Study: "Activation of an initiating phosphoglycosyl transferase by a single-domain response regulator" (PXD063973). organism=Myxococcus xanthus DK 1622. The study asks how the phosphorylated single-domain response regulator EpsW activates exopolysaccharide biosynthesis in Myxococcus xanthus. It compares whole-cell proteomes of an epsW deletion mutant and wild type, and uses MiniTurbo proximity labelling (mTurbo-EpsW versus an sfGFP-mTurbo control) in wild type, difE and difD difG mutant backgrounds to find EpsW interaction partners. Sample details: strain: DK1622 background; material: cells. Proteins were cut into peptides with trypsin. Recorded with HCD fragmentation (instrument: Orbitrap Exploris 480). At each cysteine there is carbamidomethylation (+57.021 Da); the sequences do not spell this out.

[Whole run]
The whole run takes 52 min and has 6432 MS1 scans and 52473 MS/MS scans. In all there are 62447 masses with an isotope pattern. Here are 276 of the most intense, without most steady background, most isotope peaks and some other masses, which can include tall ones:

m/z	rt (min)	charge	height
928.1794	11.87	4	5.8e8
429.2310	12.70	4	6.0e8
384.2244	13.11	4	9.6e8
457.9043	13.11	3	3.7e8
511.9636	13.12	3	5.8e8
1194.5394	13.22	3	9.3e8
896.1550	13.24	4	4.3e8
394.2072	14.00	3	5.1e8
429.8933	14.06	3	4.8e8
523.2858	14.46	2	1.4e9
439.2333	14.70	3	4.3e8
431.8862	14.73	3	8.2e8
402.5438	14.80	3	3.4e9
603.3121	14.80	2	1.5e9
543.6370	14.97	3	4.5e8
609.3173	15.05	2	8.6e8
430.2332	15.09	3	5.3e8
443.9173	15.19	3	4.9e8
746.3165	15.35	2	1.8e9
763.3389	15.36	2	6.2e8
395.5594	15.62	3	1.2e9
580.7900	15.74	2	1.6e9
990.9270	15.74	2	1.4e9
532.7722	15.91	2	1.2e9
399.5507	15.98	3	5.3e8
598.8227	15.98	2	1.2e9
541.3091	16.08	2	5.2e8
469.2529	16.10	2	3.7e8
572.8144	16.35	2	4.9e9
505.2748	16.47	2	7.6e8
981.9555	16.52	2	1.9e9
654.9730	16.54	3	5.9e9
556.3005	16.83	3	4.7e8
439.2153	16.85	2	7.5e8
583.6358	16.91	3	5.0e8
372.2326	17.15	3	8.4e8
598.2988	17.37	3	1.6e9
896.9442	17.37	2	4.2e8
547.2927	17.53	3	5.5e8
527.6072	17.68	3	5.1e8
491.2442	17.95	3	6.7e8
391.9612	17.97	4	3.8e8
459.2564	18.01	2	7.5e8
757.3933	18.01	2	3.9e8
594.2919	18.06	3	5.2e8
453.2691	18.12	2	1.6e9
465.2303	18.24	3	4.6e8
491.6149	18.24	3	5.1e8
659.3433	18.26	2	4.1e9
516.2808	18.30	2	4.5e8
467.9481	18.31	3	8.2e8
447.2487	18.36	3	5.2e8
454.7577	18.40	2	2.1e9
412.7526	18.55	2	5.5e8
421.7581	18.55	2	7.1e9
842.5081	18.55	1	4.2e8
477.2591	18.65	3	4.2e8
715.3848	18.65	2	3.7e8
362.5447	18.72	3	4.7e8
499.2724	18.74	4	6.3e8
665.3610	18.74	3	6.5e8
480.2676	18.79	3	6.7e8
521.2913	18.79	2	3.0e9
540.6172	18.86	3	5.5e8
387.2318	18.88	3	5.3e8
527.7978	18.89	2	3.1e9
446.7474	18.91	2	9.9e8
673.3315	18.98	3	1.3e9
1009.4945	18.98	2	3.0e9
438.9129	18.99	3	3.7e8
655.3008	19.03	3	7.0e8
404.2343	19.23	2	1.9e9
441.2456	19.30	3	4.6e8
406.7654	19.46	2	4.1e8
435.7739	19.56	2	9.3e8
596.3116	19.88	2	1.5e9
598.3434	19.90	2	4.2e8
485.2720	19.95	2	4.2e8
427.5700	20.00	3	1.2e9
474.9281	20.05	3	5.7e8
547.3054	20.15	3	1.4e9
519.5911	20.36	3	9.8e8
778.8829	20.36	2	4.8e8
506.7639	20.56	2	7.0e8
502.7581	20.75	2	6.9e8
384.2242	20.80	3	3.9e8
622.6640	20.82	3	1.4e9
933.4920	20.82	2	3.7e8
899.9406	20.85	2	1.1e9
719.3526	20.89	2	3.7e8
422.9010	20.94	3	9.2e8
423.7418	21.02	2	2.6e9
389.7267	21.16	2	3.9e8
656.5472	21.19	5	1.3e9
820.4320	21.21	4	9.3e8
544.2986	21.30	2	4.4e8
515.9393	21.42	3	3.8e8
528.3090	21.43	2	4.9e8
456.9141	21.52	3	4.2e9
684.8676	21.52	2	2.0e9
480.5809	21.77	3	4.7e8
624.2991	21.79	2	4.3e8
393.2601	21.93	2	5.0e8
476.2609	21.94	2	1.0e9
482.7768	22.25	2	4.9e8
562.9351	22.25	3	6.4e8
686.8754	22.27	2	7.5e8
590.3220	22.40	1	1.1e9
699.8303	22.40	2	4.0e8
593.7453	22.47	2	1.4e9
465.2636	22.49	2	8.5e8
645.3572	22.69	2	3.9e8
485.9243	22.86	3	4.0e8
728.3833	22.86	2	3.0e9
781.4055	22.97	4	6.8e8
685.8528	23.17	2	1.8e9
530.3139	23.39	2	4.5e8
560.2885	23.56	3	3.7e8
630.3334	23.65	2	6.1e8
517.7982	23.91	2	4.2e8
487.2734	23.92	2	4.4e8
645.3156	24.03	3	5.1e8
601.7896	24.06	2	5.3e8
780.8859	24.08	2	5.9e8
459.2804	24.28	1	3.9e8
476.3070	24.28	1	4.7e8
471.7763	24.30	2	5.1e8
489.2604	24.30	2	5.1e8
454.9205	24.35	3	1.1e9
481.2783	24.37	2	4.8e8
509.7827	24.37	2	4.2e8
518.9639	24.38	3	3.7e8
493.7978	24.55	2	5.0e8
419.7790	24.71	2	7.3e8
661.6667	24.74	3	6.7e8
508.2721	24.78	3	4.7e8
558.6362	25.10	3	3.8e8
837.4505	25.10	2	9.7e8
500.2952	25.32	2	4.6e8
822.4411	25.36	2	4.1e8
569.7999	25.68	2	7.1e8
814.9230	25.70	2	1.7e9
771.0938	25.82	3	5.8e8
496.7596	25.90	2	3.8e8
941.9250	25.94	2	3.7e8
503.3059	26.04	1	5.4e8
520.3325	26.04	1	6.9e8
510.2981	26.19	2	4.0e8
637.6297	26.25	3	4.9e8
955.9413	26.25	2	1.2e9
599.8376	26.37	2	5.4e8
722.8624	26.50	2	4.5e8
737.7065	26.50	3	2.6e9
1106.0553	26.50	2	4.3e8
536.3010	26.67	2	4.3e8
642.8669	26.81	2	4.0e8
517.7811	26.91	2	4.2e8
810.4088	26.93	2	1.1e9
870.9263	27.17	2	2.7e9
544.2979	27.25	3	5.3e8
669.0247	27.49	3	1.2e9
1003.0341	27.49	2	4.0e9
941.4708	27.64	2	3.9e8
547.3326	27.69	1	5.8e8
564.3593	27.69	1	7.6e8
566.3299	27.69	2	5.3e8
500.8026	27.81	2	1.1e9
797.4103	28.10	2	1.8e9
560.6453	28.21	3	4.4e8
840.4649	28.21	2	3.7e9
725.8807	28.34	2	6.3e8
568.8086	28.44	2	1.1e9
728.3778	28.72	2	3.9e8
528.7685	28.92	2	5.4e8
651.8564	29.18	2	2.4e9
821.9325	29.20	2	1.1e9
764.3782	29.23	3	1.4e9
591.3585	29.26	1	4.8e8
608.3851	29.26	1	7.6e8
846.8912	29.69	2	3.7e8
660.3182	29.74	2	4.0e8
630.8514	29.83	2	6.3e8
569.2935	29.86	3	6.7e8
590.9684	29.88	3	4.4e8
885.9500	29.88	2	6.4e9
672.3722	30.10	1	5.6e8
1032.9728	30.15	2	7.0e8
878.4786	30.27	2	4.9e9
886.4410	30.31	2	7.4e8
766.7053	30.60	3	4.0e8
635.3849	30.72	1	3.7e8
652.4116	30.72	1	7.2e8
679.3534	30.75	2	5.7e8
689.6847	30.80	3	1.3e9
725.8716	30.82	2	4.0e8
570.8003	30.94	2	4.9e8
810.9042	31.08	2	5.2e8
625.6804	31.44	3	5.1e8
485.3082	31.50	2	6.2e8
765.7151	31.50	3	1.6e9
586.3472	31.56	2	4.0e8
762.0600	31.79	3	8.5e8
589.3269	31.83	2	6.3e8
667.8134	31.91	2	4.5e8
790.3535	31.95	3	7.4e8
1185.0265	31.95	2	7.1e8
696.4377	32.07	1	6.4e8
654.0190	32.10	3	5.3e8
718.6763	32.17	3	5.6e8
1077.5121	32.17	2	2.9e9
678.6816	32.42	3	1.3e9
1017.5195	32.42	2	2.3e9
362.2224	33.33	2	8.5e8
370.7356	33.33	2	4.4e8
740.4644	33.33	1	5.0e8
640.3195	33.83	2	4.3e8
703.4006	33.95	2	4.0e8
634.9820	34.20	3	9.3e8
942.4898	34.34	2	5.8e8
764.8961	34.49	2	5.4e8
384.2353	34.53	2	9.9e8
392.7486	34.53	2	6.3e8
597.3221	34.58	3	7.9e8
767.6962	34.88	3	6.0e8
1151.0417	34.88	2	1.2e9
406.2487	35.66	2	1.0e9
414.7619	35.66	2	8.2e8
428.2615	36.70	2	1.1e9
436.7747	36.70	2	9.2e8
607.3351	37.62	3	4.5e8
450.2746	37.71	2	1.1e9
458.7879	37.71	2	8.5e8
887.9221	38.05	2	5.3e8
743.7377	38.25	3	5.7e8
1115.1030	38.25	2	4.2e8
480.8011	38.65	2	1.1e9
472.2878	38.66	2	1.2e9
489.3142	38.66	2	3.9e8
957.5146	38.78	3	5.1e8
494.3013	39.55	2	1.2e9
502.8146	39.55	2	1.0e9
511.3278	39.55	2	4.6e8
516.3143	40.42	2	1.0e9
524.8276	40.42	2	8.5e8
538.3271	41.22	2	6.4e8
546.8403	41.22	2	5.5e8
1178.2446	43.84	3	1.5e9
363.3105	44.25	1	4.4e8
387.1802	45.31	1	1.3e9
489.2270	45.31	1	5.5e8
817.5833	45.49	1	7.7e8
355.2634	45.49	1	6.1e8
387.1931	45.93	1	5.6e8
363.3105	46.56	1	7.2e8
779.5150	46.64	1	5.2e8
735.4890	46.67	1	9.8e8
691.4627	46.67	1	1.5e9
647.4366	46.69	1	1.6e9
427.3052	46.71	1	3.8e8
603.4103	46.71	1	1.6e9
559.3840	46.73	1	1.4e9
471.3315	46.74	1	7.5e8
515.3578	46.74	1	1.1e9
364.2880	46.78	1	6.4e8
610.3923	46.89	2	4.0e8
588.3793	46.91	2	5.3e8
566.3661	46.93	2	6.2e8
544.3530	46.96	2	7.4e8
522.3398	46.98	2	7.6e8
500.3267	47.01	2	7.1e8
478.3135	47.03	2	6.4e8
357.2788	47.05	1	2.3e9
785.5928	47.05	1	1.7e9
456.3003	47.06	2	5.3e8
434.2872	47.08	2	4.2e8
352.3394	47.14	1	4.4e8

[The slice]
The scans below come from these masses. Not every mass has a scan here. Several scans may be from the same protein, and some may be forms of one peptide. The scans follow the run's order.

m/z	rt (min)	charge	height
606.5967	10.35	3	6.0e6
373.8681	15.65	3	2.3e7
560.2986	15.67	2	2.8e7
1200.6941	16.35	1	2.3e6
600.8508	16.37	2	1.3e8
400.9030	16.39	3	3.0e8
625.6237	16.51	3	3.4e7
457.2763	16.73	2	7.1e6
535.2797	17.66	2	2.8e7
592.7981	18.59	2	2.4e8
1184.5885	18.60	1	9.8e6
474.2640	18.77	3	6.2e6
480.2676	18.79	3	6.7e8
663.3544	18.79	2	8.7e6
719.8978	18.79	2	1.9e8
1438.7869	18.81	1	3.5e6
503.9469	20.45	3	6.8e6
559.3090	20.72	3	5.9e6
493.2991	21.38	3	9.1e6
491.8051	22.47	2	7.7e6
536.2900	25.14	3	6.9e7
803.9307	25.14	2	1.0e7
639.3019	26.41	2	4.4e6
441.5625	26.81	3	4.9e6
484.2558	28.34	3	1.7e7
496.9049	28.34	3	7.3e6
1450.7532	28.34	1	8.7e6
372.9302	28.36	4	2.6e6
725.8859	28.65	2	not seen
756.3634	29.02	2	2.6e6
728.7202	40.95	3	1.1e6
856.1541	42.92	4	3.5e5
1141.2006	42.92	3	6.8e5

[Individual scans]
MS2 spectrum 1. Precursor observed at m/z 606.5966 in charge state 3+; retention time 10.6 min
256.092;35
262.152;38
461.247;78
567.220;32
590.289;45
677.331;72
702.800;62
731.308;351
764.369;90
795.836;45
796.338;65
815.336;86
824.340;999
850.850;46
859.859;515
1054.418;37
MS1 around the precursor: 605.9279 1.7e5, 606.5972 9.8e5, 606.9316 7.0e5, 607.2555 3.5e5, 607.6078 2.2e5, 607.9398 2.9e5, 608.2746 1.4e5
Call: VAGEGSSVSEESSEAQSR + a sodium ion in place of a proton (+21.982 Da) (site open) [probable]
Ion assignments: 262.152 y2+, 461.247 y4+, 590.289 y5+, 677.331 y6+, 764.369 y7+, 702.800 y13++, 731.308 y14++, 795.836 y15++, 824.340 y16++, 859.859 y17++, 1054.418 b11+, 815.336 y16-H2O++, 850.850 y17-H2O++, 796.338 y15++ M+1

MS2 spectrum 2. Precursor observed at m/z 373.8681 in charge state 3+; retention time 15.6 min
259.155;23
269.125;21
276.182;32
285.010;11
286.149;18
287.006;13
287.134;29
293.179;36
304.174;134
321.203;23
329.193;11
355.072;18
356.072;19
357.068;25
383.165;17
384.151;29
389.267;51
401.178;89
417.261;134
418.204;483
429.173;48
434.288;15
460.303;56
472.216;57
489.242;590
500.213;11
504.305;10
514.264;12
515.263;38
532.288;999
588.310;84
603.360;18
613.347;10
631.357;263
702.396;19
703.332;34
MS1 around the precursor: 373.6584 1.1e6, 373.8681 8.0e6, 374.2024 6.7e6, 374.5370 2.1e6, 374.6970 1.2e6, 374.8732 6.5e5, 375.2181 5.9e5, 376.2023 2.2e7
Call: RFIDVANER [confident]
Ion assignments: 418.204 y3+, 489.242 y4+, 588.310 y5+, 703.332 y6+, 304.174 b2+, 417.261 b3+, 532.288 b4+, 631.357 b5+, 702.396 b6+, 286.149 y2-H2O+, 287.134 y2-NH3+, 401.178 y3-NH3+, 472.216 y4-NH3+, 515.263 b4-NH3+, 613.347 b5-H2O+, 276.182 a2+, 389.267 a3+, 603.360 a5+

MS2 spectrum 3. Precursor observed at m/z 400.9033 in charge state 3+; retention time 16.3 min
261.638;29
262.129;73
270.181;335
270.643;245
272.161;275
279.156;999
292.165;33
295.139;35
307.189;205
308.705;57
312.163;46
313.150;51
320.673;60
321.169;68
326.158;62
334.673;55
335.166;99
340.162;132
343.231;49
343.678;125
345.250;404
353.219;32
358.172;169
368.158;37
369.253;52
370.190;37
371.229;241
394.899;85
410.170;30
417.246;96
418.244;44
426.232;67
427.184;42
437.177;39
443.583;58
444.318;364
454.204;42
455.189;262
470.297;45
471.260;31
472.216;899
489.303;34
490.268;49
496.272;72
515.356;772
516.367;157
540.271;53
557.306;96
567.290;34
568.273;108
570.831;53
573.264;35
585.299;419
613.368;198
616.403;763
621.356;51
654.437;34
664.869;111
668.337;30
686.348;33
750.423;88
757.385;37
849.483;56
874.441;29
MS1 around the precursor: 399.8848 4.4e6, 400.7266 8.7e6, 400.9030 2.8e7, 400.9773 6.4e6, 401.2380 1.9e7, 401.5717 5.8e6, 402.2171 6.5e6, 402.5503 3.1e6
Call: GGKDNITAVVVK [confident]
Ion assignments: 345.250 y3+, 444.318 y4+, 515.356 y5+, 616.403 y6+, 308.705 y6++, 358.172 b4+, 472.216 b5+, 585.299 b6+, 686.348 b7+, 343.678 b7++, 757.385 b8+, 340.162 b4-H2O+, 454.204 b5-H2O+, 455.189 b5-NH3+, 567.290 b6-H2O+, 568.273 b6-NH3+, 668.337 b7-H2O+, 334.673 b7-H2O++, 335.166 b7-NH3++, 370.190 b8-H2O++, 557.306 a6+, 394.899 precursor-H2O+++, 270.181 internal AVV, 369.253 internal AVVV, 371.229 internal TAVV, 471.260 internal KDNI
Probable co-eluting peptide: IGTSTYKVHPVLER/4 at m/z 400.73, with 272.161 b3+, 417.246 y3+, 613.368 y5+, 750.423 y6+

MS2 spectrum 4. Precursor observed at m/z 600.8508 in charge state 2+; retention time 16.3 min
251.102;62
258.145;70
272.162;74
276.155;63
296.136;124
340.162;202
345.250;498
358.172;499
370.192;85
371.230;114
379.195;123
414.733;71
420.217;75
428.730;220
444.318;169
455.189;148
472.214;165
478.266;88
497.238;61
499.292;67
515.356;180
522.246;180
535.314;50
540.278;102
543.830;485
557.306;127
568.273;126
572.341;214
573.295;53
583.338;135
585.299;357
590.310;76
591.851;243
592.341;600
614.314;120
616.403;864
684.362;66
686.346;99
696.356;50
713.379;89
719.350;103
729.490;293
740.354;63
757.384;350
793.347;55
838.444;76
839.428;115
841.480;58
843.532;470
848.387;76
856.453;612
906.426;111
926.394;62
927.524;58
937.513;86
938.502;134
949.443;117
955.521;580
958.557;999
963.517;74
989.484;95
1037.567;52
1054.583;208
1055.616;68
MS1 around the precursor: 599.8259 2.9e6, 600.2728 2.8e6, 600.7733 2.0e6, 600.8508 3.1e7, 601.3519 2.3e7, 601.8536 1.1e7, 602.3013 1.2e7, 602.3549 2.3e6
The same neutral mass as scan 3, at another charge and at about the same time. The peaks in common include that scan's b5+, b6+, b7+, b8+, y3+, y4+, y5+ and y6+.
Call: GGKDNITAVVVK [confident]
Ion assignments: 345.250 y3+, 444.318 y4+, 515.356 y5+, 616.403 y6+, 729.490 y7+, 843.532 y8+, 958.557 y9+, 543.830 y10++, 572.341 y11++, 358.172 b4+, 472.214 b5+, 585.299 b6+, 686.346 b7+, 757.384 b8+, 379.195 b8++, 856.453 b9+, 428.730 b9++, 955.521 b10+, 478.266 b10++, 1054.583 b11+, 535.314 y10-NH3++, 340.162 b4-H2O+, 455.189 b5-NH3+, 568.273 b6-NH3+, 740.354 b8-NH3+, 370.192 b8-H2O++, 838.444 b9-H2O+, 839.428 b9-NH3+, 420.217 b9-NH3++, 937.513 b10-H2O+, 938.502 b10-NH3+, 1037.567 b11-NH3+, 557.306 a6+, 927.524 a10+, 591.851 precursor-H2O++, 592.341 precursor-NH3++, 272.162 internal TAV, 371.230 internal TAVV

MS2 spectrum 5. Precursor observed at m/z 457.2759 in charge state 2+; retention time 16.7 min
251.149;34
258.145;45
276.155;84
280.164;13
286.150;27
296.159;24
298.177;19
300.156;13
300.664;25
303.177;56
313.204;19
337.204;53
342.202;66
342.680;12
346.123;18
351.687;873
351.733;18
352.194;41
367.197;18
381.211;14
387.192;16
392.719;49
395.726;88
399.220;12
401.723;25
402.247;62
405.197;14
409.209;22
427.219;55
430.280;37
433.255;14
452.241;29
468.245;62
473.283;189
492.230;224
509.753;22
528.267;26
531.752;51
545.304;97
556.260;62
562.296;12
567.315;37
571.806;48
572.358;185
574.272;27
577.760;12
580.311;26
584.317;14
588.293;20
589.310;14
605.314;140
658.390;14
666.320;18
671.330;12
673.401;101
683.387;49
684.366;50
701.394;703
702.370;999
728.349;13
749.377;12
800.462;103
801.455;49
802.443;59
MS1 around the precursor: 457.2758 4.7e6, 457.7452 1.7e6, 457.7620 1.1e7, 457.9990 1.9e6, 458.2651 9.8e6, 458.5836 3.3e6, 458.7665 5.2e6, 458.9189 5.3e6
Call: LVEVAVQR [confident]
Ion assignments: 303.177 y2+, 402.247 y3+, 473.283 y4+, 701.394 y6+, 800.462 y7+, 342.202 b3+, 286.150 y2-NH3+, 683.387 y6-H2O+, 684.366 y6-NH3+, 300.156 internal EVA, 399.220 internal VEVA

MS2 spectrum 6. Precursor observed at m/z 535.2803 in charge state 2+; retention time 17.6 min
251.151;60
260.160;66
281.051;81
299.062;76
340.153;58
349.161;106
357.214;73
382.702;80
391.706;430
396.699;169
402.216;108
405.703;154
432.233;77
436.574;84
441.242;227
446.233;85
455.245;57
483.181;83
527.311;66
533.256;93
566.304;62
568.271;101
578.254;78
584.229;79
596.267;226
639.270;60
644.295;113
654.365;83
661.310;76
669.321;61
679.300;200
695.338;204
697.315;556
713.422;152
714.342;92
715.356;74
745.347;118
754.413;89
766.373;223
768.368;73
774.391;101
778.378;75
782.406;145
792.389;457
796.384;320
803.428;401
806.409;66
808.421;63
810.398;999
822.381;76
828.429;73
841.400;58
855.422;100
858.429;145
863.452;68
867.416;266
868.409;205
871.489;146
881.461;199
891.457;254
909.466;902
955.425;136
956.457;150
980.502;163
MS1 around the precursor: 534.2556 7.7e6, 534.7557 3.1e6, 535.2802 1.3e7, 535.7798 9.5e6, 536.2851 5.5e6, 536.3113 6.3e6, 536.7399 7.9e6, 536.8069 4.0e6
Call: LTEDHTLVAA [confident]
Ion assignments: 260.160 y3+, 855.422 y8+, 596.267 b5+, 697.315 b6+, 349.161 b6++, 810.398 b7+, 405.703 b7++, 909.466 b8+, 980.502 b9+, 578.254 b5-H2O+, 679.300 b6-H2O+, 340.153 b6-H2O++, 792.389 b7-H2O+, 396.699 b7-H2O++, 891.457 b8-H2O+, 446.233 b8-H2O++, 568.271 a5+, 669.321 a6+, 782.406 a7+, 483.181 internal TEDH

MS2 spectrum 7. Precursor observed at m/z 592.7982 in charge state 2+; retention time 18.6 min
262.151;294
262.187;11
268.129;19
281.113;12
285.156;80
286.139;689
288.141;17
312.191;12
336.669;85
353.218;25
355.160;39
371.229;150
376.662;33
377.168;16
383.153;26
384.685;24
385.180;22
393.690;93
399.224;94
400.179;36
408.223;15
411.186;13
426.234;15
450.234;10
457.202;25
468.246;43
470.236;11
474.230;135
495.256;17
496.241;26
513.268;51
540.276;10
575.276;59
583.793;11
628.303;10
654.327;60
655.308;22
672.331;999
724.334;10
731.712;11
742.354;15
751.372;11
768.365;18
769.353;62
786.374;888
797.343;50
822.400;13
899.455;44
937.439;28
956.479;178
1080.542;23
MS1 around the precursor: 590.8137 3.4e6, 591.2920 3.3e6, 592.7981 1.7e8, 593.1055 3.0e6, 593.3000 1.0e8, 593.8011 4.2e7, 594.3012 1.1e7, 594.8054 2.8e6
Call: DLGINPTPDSR [confident]
Ion assignments: 262.151 y2+, 474.230 y4+, 575.276 y5+, 288.141 y5++, 672.331 y6+, 336.669 y6++, 786.374 y7+, 393.690 y7++, 899.455 y8+, 450.234 y8++, 956.479 y9+, 286.139 b3+, 399.224 b4+, 513.268 b5+, 457.202 y4-NH3+, 654.327 y6-H2O+, 655.308 y6-NH3+, 768.365 y7-H2O+, 769.353 y7-NH3+, 384.685 y7-H2O++, 385.180 y7-NH3++, 268.129 b3-H2O+, 495.256 b5-H2O+, 496.241 b5-NH3+, 371.229 a4+, 583.793 precursor-H2O++, 285.156 internal GIN, 411.186 internal PTPD, 426.234 internal INPT

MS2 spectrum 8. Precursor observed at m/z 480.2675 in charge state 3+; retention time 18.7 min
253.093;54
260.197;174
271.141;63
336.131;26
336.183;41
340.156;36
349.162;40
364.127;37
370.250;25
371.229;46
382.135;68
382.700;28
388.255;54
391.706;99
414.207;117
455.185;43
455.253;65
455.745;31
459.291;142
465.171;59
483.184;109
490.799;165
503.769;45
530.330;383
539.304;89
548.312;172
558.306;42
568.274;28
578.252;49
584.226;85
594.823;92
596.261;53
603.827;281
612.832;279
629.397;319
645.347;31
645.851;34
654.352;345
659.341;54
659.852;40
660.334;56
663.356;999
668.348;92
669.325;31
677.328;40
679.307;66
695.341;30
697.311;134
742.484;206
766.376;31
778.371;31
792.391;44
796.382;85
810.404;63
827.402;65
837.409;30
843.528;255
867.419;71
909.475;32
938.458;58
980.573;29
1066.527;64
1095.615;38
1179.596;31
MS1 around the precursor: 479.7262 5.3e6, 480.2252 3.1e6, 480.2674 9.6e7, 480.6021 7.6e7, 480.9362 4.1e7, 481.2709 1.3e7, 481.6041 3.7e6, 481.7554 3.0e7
Relative to scan 6, this peptide measures about 369.23 Da heavier. Shared peaks include that scan's b5+, b6+, b6++, b7+ and b8+. Shifted by that mass: scan 6's y3+ to 629.397 (y6+ here).
Call: LTEDHTLVAAQLK [confident]
Ion assignments: 260.197 y2+, 388.255 y3+, 459.291 y4+, 530.330 y5+, 629.397 y6+, 742.484 y7+, 843.528 y8+, 490.799 y9++, 1095.615 y10+, 548.312 y10++, 612.832 y11++, 663.356 y12++, 596.261 b5+, 697.311 b6+, 349.162 b6++, 810.404 b7+, 909.475 b8+, 1179.596 b11+, 371.229 y3-NH3+, 539.304 y10-H2O++, 603.827 y11-H2O++, 654.352 y12-H2O++, 578.252 b5-H2O+, 679.307 b6-H2O+, 340.156 b6-H2O++, 792.391 b7-H2O+, 568.274 a5+, 669.325 a6+, 253.093 internal DH, 271.141 internal AAQ, 364.127 internal EDH-H2O, 382.135 internal EDH, 483.184 internal TEDH

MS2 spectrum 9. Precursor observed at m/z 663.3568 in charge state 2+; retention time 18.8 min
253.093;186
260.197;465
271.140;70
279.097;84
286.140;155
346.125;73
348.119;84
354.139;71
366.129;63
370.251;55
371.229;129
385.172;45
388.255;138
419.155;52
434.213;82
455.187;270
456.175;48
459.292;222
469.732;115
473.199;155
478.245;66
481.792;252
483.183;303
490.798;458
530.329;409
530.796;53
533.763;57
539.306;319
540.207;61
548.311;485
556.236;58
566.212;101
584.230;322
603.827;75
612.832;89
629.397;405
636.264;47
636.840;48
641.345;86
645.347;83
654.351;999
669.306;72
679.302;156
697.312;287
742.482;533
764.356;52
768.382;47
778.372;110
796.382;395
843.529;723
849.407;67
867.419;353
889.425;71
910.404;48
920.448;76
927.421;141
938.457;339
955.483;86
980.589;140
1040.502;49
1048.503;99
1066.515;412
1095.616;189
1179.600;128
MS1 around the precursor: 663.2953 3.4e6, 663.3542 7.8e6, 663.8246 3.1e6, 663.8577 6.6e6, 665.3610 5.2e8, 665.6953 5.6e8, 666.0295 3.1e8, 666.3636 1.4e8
Against scan 8, this peptide measures about 113.08 Da lighter. The two peak together, so the shorter may have broken off the longer in the ion source. The peaks in common include that scan's y5+, y6+, y7+, y8+, y9++, y10+, y10++ and y11++. Shifted by that mass: that scan's b5+ to 483.183 (b4+ here), b6+ to 584.230 (b5+ here), b7+ to 697.312 (b6+ here), b8+ to 796.382 (b7+ here), b11+ to 1066.515 (b10+ here).
Call: TEDHTLVAAQLK [confident]
Ion assignments: 260.197 y2+, 388.255 y3+, 459.292 y4+, 530.329 y5+, 629.397 y6+, 742.482 y7+, 843.529 y8+, 980.589 y9+, 490.798 y9++, 1095.616 y10+, 548.311 y10++, 612.832 y11++, 346.125 b3+, 483.183 b4+, 584.230 b5+, 697.312 b6+, 796.382 b7+, 867.419 b8+, 434.213 b8++, 938.457 b9+, 469.732 b9++, 1066.515 b10+, 533.763 b10++, 1179.600 b11+, 371.229 y3-NH3+, 481.792 y9-H2O++, 539.306 y10-H2O++, 603.827 y11-H2O++, 679.302 b6-H2O+, 778.372 b7-H2O+, 849.407 b8-H2O+, 920.448 b9-H2O+, 1048.503 b10-H2O+, 455.187 a4+, 556.236 a5+, 654.351 precursor-H2O++, 253.093 internal DH, 271.140 internal AAQ, 354.139 internal DHT

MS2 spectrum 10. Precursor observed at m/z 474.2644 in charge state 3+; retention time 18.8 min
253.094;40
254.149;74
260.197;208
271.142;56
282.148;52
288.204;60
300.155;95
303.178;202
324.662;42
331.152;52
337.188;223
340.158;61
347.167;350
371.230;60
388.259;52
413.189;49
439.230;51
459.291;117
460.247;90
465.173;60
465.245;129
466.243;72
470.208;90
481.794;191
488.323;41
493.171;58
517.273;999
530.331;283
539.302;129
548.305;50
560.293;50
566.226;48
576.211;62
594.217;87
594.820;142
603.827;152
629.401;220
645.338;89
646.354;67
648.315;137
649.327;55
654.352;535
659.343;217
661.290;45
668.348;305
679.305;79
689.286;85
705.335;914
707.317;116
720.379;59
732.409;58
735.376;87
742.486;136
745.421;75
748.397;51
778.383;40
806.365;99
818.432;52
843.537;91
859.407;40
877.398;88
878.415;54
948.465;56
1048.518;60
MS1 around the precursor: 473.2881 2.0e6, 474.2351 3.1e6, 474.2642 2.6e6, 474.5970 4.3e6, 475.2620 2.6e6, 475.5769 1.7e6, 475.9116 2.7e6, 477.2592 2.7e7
Relative to scan 8, this peptide measures about 18.01 Da lighter. The peaks in common include that scan's y2+, y3+, y4+, y5+, y6+ and y7+. Shifted by that mass, divided by the ion's charge: that scan's b6+ to 679.305, b6++ to 340.158, y9++ to 481.794, y10++ to 539.302, y11++ to 603.827.
Call: LTEDHT(-h2o)LVAAQLK [likely]; alternatively LTED(-h2o)HTLVAAQLK [unlikely]
Same sequence; the site is what is uncertain.
Ion assignments under the best match: 260.197 y2+, 388.259 y3+, 459.291 y4+, 530.331 y5+, 629.401 y6+, 742.486 y7+, 481.794 y9++, 539.302 y10++, 603.827 y11++, 654.352 y12++, 679.305 b6+, 340.158 b6++, 517.273 b10++, 371.230 y3-NH3+, 594.820 y11-H2O++, 645.338 y12-H2O++, 661.290 b6-H2O+, 331.152 b6-H2O++, 253.094 internal DH, 271.142 internal AAQ, 465.173 internal EDHT(-h2o)

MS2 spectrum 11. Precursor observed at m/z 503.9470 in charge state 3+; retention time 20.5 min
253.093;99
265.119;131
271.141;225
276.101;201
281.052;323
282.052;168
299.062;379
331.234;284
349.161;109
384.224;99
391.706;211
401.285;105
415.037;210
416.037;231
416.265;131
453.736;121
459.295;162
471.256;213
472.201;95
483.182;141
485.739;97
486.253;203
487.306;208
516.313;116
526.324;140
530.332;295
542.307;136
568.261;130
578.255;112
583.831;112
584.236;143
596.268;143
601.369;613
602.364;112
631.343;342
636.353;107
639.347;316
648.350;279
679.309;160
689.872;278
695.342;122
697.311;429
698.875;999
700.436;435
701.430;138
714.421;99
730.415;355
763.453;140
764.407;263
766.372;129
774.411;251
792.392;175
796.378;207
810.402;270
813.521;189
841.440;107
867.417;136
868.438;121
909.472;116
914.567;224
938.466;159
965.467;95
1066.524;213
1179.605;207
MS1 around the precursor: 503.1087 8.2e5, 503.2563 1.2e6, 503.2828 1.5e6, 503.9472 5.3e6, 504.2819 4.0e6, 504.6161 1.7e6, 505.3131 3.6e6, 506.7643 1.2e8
Relative to scan 8, this peptide measures about 71.04 Da heavier. The peaks in common include that scan's b5+, b6+, b6++, b7+, b8+ and b11+. Moved by the same mass: that scan's y2+ to 331.234 (y3+ here), y3+ to 459.295 (y4+ here), y4+ to 530.332 (y5+ here), y5+ to 601.369 (y6+ here), y6+ to 700.436 (y7+ here).
Call: LTEDHTLVAAQLKA [confident]
Ion assignments: 331.234 y3+, 459.295 y4+, 530.332 y5+, 601.369 y6+, 700.436 y7+, 813.521 y8+, 914.567 y9+, 526.324 y10++, 583.831 y11++, 648.350 y12++, 698.875 y13++, 596.268 b5+, 697.311 b6+, 349.161 b6++, 810.402 b7+, 909.472 b8+, 1179.605 b11+, 639.347 y12-H2O++, 689.872 y13-H2O++, 578.255 b5-H2O+, 679.309 b6-H2O+, 792.392 b7-H2O+, 253.093 internal DH, 271.141 internal AAQ, 384.224 internal AAQL, 483.182 internal TEDH

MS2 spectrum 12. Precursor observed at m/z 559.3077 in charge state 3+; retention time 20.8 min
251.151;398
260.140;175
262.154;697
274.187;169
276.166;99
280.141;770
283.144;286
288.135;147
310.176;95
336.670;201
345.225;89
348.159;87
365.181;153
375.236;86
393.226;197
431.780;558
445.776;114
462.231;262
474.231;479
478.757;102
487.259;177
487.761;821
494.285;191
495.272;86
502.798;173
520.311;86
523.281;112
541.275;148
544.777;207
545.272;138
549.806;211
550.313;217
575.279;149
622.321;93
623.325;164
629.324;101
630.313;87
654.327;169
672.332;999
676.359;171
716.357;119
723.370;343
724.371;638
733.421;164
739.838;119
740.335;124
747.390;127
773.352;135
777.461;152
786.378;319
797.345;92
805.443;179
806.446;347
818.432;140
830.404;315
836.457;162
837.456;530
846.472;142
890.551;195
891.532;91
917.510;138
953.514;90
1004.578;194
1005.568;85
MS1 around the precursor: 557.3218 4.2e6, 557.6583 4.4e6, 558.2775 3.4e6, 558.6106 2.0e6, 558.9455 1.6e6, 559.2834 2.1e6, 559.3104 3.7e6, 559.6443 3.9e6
Compared with scan 7, the neutral mass is about 491.32 Da heavier. Shared peaks include scan 7's y2+, y4+, y5+, y6+, y6++ and y7+. Moved by the same mass: that scan's b3+ to 777.461 (b7+ here), b4+ to 890.551 (b8+ here), b5+ to 1004.578 (b9+ here).
Call: HLLKDLGINPTPDSR [confident]
Ion assignments: 262.154 y2+, 474.231 y4+, 575.279 y5+, 672.332 y6+, 336.670 y6++, 786.378 y7+, 251.151 b2+, 777.461 b7+, 890.551 b8+, 445.776 b8++, 1004.578 b9+, 502.798 b9++, 654.327 y6-H2O+, 494.285 b9-NH3++

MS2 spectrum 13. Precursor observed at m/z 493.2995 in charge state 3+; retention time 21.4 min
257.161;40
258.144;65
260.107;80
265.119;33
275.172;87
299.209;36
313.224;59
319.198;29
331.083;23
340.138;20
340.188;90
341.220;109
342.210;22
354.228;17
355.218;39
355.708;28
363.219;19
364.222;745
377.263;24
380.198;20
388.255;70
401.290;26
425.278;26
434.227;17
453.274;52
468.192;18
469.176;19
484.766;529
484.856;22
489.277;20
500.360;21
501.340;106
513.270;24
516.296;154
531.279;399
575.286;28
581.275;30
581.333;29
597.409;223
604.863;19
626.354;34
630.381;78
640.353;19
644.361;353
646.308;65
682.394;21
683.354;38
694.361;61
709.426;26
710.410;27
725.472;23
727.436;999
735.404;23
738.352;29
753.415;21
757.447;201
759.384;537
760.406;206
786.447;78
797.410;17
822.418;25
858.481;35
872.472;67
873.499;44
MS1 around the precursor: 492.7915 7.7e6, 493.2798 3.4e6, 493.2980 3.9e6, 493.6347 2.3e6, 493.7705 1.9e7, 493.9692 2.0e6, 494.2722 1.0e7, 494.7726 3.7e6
Call: AQKPQSLQPVLLR [probable]
Ion assignments: 401.290 y3+, 500.360 y4+, 597.409 y5+, 299.209 y5++, 725.472 y6+, 640.353 b6+

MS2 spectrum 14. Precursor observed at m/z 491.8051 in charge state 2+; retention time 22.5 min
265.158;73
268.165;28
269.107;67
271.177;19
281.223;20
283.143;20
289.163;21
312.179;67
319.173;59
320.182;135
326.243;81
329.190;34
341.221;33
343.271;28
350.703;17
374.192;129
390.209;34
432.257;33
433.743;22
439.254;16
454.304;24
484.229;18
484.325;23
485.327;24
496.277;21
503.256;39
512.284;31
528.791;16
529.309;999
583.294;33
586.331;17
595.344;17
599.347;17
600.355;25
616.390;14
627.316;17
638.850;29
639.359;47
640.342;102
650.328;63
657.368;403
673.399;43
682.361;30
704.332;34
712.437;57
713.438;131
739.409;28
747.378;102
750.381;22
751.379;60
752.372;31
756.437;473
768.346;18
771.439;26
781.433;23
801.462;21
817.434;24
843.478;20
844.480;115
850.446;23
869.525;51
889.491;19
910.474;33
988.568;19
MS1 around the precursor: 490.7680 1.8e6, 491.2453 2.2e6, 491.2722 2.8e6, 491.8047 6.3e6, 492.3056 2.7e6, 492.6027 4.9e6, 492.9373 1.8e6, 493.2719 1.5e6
Call: LLVQPLSGR [confident]
Ion assignments: 319.173 y3+, 432.257 y4+, 529.309 y5+, 265.158 y5++, 657.368 y6+, 329.190 y6++, 756.437 y7+, 869.525 y8+, 326.243 b3+, 454.304 b4+, 512.284 y5-NH3+, 639.359 y6-H2O+, 640.342 y6-NH3+, 320.182 y6-H2O++, 739.409 y7-NH3+, 341.221 internal LVQ
Probable co-eluting peptide: AQPLGVEVVVGDHR/3 at m/z 492.60, with 312.179 y2+, 484.229 y4+, 583.294 y5+, 682.361 y6+, 781.433 y7+, 910.474 y8+

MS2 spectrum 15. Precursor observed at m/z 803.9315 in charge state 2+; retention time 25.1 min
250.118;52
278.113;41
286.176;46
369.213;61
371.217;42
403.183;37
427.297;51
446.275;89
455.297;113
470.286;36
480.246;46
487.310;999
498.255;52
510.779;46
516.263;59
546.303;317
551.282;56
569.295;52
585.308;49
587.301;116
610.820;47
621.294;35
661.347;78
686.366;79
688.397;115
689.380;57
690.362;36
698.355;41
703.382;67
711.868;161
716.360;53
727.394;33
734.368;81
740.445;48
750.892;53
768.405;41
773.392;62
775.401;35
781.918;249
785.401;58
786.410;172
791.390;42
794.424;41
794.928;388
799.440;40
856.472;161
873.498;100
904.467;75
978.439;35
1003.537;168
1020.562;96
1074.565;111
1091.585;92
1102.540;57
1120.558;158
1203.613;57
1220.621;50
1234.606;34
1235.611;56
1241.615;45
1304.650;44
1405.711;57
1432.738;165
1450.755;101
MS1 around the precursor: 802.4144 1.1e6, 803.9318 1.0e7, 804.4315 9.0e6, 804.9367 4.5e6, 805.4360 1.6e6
Call: ALTTEAFGLTDVGRR [confident]
Ion assignments: 487.310 y4+, 703.382 y6+, 873.498 y8+, 1020.562 y9+, 510.779 y9++, 1091.585 y10+, 546.303 y10++, 1220.621 y11+, 610.820 y11++, 661.347 y12++, 711.868 y13++, 768.405 y14++, 286.176 b3+, 516.263 b5+, 587.301 b6+, 734.368 b7+, 791.390 b8+, 904.467 b9+, 1120.558 b11+, 1432.738 b14+, 371.217 y3-NH3+, 470.286 y4-NH3+, 585.308 y5-NH3+, 686.366 y6-NH3+, 799.440 y7-NH3+, 856.472 y8-NH3+, 1003.537 y9-NH3+, 1074.565 y10-NH3+, 1203.613 y11-NH3+, 1304.650 y12-NH3+, 1405.711 y13-NH3+, 369.213 b4-H2O+, 498.255 b5-H2O+, 569.295 b6-H2O+, 716.360 b7-H2O+, 773.392 b8-H2O+, 1102.540 b11-H2O+, 794.928 precursor-H2O++, 403.183 internal TTEA

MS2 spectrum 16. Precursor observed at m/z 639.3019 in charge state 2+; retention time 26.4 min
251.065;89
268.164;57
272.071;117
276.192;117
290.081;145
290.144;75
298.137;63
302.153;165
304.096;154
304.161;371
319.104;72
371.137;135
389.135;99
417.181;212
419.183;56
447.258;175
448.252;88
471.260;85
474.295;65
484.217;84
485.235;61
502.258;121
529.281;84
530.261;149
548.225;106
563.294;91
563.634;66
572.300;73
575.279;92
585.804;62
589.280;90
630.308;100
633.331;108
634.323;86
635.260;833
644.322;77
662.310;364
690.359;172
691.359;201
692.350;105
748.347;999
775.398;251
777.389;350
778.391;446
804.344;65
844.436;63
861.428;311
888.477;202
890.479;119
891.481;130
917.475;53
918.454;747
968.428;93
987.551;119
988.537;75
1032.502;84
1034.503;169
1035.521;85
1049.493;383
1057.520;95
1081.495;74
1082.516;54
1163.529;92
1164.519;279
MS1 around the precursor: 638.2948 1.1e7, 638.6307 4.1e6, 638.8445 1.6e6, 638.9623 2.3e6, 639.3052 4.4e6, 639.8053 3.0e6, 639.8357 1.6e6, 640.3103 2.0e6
Call: LDMGLLSEDER [probable]
Ion assignments: 304.161 y2+, 419.183 y3+, 548.225 y4+, 635.260 y5+, 748.347 y6+, 861.428 y7+, 918.454 y8+, 1049.493 y9+, 1164.519 y10+, 417.181 b4+, 530.261 b5+, 630.308 precursor-H2O++, 302.153 internal MGL, 304.096 internal DMG

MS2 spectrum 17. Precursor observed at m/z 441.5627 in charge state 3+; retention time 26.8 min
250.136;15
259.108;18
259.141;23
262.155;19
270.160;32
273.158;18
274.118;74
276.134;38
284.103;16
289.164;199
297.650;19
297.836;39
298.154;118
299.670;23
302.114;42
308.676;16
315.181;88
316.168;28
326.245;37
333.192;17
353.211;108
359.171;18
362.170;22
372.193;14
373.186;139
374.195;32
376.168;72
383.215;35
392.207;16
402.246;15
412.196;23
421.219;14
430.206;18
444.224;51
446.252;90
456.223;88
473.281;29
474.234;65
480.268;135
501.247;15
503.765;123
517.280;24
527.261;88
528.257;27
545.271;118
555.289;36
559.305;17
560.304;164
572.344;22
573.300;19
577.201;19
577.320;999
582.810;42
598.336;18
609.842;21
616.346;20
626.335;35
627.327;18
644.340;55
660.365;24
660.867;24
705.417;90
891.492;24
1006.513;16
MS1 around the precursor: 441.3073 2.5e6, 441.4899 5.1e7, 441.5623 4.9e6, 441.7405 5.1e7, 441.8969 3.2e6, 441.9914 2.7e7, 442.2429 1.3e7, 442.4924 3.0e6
Call: SAAAALVEVAVQR, carrying a calcium ion in place of two protons (+37.947 Da) at an undetermined site [possible]
Ion assignments: 402.246 y3+, 473.281 y4+, 572.344 y5+, 582.810 y11++, 372.193 b5+

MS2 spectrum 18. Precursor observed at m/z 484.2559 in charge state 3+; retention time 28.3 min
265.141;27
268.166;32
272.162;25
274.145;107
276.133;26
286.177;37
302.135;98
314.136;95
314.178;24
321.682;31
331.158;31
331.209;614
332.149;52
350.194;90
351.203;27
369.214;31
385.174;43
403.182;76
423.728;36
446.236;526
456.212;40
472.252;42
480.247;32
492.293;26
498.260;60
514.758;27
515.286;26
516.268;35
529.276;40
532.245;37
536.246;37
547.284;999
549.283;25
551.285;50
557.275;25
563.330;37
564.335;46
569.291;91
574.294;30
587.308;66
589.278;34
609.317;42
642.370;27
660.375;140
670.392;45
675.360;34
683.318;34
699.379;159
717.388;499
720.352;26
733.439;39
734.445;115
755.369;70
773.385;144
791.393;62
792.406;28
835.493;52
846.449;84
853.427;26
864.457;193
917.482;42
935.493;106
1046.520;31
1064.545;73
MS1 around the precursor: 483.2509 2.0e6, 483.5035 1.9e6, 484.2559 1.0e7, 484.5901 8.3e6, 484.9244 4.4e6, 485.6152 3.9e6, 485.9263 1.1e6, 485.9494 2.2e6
Relative to scan 15, this peptide measures about 156.10 Da lighter. The peaks in common include that scan's b3+, b5+, b6+ and b8+. Shifted by that mass: that scan's y4+ to 331.209 (y3+ here), y6+ to 547.284 (y5+ here), y8+ to 717.388 (y7+ here), y9+ to 864.457 (y8+ here), y10+ to 935.493 (y9+ here).
Call: ALTTEAFGLTDVGR [confident]
Ion assignments: 331.209 y3+, 446.236 y4+, 547.284 y5+, 274.145 y5++, 660.375 y6+, 717.388 y7+, 864.457 y8+, 935.493 y9+, 1064.545 y10+, 286.177 b3+, 516.268 b5+, 587.308 b6+, 791.393 b8+, 314.178 y3-NH3+, 529.276 y5-H2O+, 265.141 y5-H2O++, 321.682 y6-H2O++, 699.379 y7-H2O+, 350.194 y7-H2O++, 846.449 y8-H2O+, 423.728 y8-H2O++, 917.482 y9-H2O+, 1046.520 y10-H2O+, 574.294 y11-H2O++, 268.166 b3-H2O+, 369.214 b4-H2O+, 498.260 b5-H2O+, 569.291 b6-H2O+, 773.385 b8-H2O+, 272.162 internal GLT, 276.133 internal AFG, 302.135 internal TEA, 403.182 internal TTEA

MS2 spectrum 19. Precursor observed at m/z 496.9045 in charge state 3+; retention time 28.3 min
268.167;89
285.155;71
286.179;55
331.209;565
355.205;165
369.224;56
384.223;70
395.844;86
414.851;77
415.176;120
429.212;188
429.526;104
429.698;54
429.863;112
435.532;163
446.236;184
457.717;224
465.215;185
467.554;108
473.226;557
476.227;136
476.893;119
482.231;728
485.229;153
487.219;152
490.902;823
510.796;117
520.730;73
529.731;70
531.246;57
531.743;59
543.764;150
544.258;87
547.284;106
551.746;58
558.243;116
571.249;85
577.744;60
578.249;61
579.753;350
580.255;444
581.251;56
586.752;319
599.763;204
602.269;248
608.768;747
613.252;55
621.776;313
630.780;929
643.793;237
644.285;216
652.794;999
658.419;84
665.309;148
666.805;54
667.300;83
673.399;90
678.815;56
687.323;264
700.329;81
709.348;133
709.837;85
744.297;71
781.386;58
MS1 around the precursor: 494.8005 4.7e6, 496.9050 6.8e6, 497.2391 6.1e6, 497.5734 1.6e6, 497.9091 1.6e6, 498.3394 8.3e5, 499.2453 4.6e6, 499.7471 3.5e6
Compared with scan 18, this peptide measures about 37.95 Da heavier. Shared peaks include scan 18's b3+, y3+, y4+ and y5+.
Call: ALTTEAFGLTDVGR + a calcium ion in place of two protons (+37.947 Da) (site open) [probable]
Ion assignments: 331.209 y3+, 446.236 y4+, 547.284 y5+, 551.746 y10++, 602.269 y11++, 652.794 y12++, 435.532 y12+++, 473.226 y13+++, 286.179 b3+, 429.212 y4-NH3+, 643.793 y12-H2O++, 644.285 y12-NH3++, 700.329 y13-H2O++, 268.167 b3-H2O+, 490.902 precursor-H2O+++

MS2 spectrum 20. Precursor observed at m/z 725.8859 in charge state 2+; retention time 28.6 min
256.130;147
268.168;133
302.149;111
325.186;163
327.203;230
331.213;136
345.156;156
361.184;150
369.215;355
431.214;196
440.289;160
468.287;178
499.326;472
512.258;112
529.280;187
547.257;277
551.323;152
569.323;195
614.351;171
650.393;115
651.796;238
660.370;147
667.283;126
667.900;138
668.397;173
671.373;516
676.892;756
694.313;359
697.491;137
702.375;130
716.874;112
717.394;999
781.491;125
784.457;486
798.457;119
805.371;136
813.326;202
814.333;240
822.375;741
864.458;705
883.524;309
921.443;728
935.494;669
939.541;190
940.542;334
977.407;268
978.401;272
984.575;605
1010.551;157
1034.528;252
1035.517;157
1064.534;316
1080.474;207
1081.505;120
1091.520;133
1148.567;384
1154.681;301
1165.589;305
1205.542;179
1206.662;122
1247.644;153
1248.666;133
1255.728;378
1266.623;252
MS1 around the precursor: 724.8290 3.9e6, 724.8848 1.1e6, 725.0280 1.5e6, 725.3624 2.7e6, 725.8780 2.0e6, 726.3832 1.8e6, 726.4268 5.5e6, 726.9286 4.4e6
Same neutral mass as scan 18, at another charge and at about the same time. Recurring here: scan 18's y3+, y6+, y7+, y8+, y9+ and y10+.
Call: ALTTEAFGLTDVGR [probable]
Ion assignments: 331.213 y3+, 660.370 y6+, 717.394 y7+, 864.458 y8+, 935.494 y9+, 1064.534 y10+, 1165.589 y11+, 1266.623 y12+, 529.280 y5-H2O+, 1148.567 y11-NH3+, 268.168 b3-H2O+, 369.215 b4-H2O+, 716.874 precursor-H2O++
Probable co-eluting peptide: AMVNLVQFGEGER/2 at m/z 725.36, with 361.184 y3+, 694.313 y6+, 822.375 y7+, 921.443 y8+, 1034.528 y9+, 1247.644 y11+

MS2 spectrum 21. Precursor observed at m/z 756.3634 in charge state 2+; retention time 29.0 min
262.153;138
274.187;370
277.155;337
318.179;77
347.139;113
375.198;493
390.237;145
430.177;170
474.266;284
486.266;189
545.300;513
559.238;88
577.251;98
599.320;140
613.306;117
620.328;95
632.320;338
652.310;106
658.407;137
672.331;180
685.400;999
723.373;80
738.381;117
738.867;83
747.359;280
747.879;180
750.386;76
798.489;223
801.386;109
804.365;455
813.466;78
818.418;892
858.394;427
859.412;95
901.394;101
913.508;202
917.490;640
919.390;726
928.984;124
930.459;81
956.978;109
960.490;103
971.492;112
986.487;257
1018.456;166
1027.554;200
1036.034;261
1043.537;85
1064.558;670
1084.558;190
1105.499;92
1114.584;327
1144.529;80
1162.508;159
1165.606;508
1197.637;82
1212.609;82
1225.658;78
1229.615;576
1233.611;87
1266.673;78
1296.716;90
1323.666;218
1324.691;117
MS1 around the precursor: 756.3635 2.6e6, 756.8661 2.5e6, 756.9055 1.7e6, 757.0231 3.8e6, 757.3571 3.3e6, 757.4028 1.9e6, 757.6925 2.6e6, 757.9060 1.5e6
Call: GMGTTFVCLAVGGNK [probable]
Ion assignments: 318.179 y3+, 375.198 y4+, 474.266 y5+, 545.300 y6+, 818.418 y8+, 917.490 y9+, 1064.558 y10+, 1165.606 y11+, 1266.673 y12+, 1323.666 y13+, 347.139 b4+, 801.386 y8-NH3+, 430.177 b5-H2O+, 577.251 b6-H2O+, 747.359 precursor-H2O++

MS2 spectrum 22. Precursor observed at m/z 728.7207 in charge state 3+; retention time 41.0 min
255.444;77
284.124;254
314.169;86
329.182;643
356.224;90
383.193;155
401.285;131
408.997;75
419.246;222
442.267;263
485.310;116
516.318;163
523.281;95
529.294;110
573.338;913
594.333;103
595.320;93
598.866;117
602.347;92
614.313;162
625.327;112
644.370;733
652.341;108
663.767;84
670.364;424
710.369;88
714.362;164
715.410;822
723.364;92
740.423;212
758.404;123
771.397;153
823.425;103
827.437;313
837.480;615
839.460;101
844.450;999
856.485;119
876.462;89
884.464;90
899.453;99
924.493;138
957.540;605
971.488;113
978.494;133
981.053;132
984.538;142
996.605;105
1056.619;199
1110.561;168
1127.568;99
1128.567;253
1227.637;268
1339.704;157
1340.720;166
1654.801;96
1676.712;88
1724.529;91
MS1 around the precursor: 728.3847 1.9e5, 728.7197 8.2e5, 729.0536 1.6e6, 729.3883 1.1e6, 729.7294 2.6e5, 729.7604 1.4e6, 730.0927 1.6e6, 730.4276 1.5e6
Call: SQLLSGTASPGEVLEAAGDLLR [confident]
Ion assignments: 401.285 y3+, 516.318 y4+, 573.338 y5+, 644.370 y6+, 715.410 y7+, 844.450 y8+, 957.540 y9+, 1056.619 y10+, 1339.704 y13+, 670.364 y13++, 329.182 b3+, 442.267 b4+, 529.294 b5+, 758.404 b8+, 1128.567 b12+, 1227.637 b13+, 1340.720 b14+, 827.437 b9-H2O+, 924.493 b10-H2O+, 1110.561 b12-H2O+, 284.124 internal PGE, 314.169 internal LEA, 383.193 internal PGEV

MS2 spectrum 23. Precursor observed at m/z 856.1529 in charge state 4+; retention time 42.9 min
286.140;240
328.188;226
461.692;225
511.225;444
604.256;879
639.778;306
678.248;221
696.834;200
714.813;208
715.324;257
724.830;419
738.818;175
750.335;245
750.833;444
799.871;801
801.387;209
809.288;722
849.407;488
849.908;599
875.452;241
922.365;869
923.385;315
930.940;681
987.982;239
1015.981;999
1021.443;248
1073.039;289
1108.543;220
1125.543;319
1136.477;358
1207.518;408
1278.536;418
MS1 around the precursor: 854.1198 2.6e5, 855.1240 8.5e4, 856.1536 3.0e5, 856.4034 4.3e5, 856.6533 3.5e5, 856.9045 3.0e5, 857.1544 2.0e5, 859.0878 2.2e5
Call: (pyro)-QHNEDAMLVDAALGLYVVADGMGGHAAGEVASNR [probable]
Ion assignments: 1125.543 y12+, 714.813 y15++, 750.335 y16++, 799.871 y17++, 849.407 y18++, 930.940 y19++, 1015.981 y21++, 678.248 b6+, 809.288 b7+, 922.365 b8+, 461.692 b8++, 1021.443 b9+, 511.225 b9++, 1136.477 b10+, 1207.518 b11+, 604.256 b11++, 1278.536 b12+, 639.778 b12++, 724.830 b14++, 286.140 internal VDA, 328.188 internal LVD, 750.833 y16++ M+1, 849.908 y18++ M+1

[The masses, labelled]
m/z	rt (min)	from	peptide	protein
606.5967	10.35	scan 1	VAGEGSSVSEESSEAQSR, carrying a sodium ion in place of a proton (+21.982 Da) at an undetermined site	Protein phosphatase/cyclic nucleotide-binding domain protein (Q1D452)
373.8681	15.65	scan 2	RFIDVANER	Protein phosphatase/cyclic nucleotide-binding domain protein (Q1D452)
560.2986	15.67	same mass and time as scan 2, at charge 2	RFIDVANER	Protein phosphatase/cyclic nucleotide-binding domain protein (Q1D452)
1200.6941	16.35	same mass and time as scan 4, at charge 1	GGKDNITAVVVK	Protein phosphatase/cyclic nucleotide-binding domain protein (Q1D452)
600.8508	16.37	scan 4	GGKDNITAVVVK	Protein phosphatase/cyclic nucleotide-binding domain protein (Q1D452)
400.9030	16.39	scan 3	GGKDNITAVVVK	Protein phosphatase/cyclic nucleotide-binding domain protein (Q1D452)
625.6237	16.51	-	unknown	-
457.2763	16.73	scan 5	LVEVAVQR	Protein phosphatase/cyclic nucleotide-binding domain protein (Q1D452)
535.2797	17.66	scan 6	LTEDHTLVAA	Protein phosphatase/cyclic nucleotide-binding domain protein (Q1D452)
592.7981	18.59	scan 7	DLGINPTPDSR	Protein phosphatase/cyclic nucleotide-binding domain protein (Q1D452)
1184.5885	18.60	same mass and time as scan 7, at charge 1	DLGINPTPDSR	Protein phosphatase/cyclic nucleotide-binding domain protein (Q1D452)
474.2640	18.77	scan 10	LTEDHT(-h2o)LVAAQLK (uncertain)	Protein phosphatase/cyclic nucleotide-binding domain protein (Q1D452), if the peptide is right
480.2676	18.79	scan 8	LTEDHTLVAAQLK	Protein phosphatase/cyclic nucleotide-binding domain protein (Q1D452)
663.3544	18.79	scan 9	TEDHTLVAAQLK	Protein phosphatase/cyclic nucleotide-binding domain protein (Q1D452)
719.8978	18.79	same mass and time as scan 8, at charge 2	LTEDHTLVAAQLK	Protein phosphatase/cyclic nucleotide-binding domain protein (Q1D452)
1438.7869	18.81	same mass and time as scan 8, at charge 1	LTEDHTLVAAQLK	Protein phosphatase/cyclic nucleotide-binding domain protein (Q1D452)
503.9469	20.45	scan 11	LTEDHTLVAAQLKA	Protein phosphatase/cyclic nucleotide-binding domain protein (Q1D452)
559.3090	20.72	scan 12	HLLKDLGINPTPDSR	Protein phosphatase/cyclic nucleotide-binding domain protein (Q1D452)
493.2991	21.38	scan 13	AQKPQSLQPVLLR	Zinc-finger domain-containing protein (Q1DC60)
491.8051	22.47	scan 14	LLVQPLSGR	Zinc-finger domain-containing protein (Q1DC60)
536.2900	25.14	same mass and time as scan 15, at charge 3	ALTTEAFGLTDVGRR	Protein phosphatase/cyclic nucleotide-binding domain protein (Q1D452)
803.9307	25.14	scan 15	ALTTEAFGLTDVGRR	Protein phosphatase/cyclic nucleotide-binding domain protein (Q1D452)
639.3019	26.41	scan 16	LDMGLLSEDER	Zinc-finger domain-containing protein (Q1DC60)
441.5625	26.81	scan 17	SAAAALVEVAVQR, carrying a calcium ion in place of two protons (+37.947 Da) at an undetermined site (only a guess)	Protein phosphatase/cyclic nucleotide-binding domain protein (Q1D452), if the peptide is right
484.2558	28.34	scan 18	ALTTEAFGLTDVGR	Protein phosphatase/cyclic nucleotide-binding domain protein (Q1D452)
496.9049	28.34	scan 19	ALTTEAFGLTDVGR with a calcium ion in place of two protons (+37.947 Da); the site is not settled	Protein phosphatase/cyclic nucleotide-binding domain protein (Q1D452)
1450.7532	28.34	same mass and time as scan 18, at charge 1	ALTTEAFGLTDVGR	Protein phosphatase/cyclic nucleotide-binding domain protein (Q1D452)
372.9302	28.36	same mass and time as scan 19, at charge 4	ALTTEAFGLTDVGR with a calcium ion in place of two protons (+37.947 Da) (unlocalised)	Protein phosphatase/cyclic nucleotide-binding domain protein (Q1D452)
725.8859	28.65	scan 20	ALTTEAFGLTDVGR	Protein phosphatase/cyclic nucleotide-binding domain protein (Q1D452)
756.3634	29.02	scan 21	GMGTTFVCLAVGGNK	Protein phosphatase/cyclic nucleotide-binding domain protein (Q1D452)
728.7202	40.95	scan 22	SQLLSGTASPGEVLEAAGDLLR	Zinc-finger domain-containing protein (Q1DC60)
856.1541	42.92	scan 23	(pyro)-QHNEDAMLVDAALGLYVVADGMGGHAAGEVASNR	Protein phosphatase/cyclic nucleotide-binding domain protein (Q1D452)
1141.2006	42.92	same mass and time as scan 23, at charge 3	(pyro)-QHNEDAMLVDAALGLYVVADGMGGHAAGEVASNR	Protein phosphatase/cyclic nucleotide-binding domain protein (Q1D452)

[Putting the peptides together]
- Scans 1, 2, 3, 4, 5, 6, 7, 8, 9, 11, 12, 15, 18, 19, 20, 21 and 23: 14 peptides of Protein phosphatase/cyclic nucleotide-binding domain protein (MXAN_4398, Q1D452). These scans cover residues 2-16, 18-51, 65-79, 85-92, 109-123, 145-158 and 231-269 of its 424 residues. Scans 10 and 17 may belong here too.
- Scans 13, 14, 16 and 22: 4 peptides of Zinc-finger domain-containing protein (MXAN_1511, Q1DC60). These scans cover residues 15-36, 64-76, 236-246 and 331-339 of its 395 residues.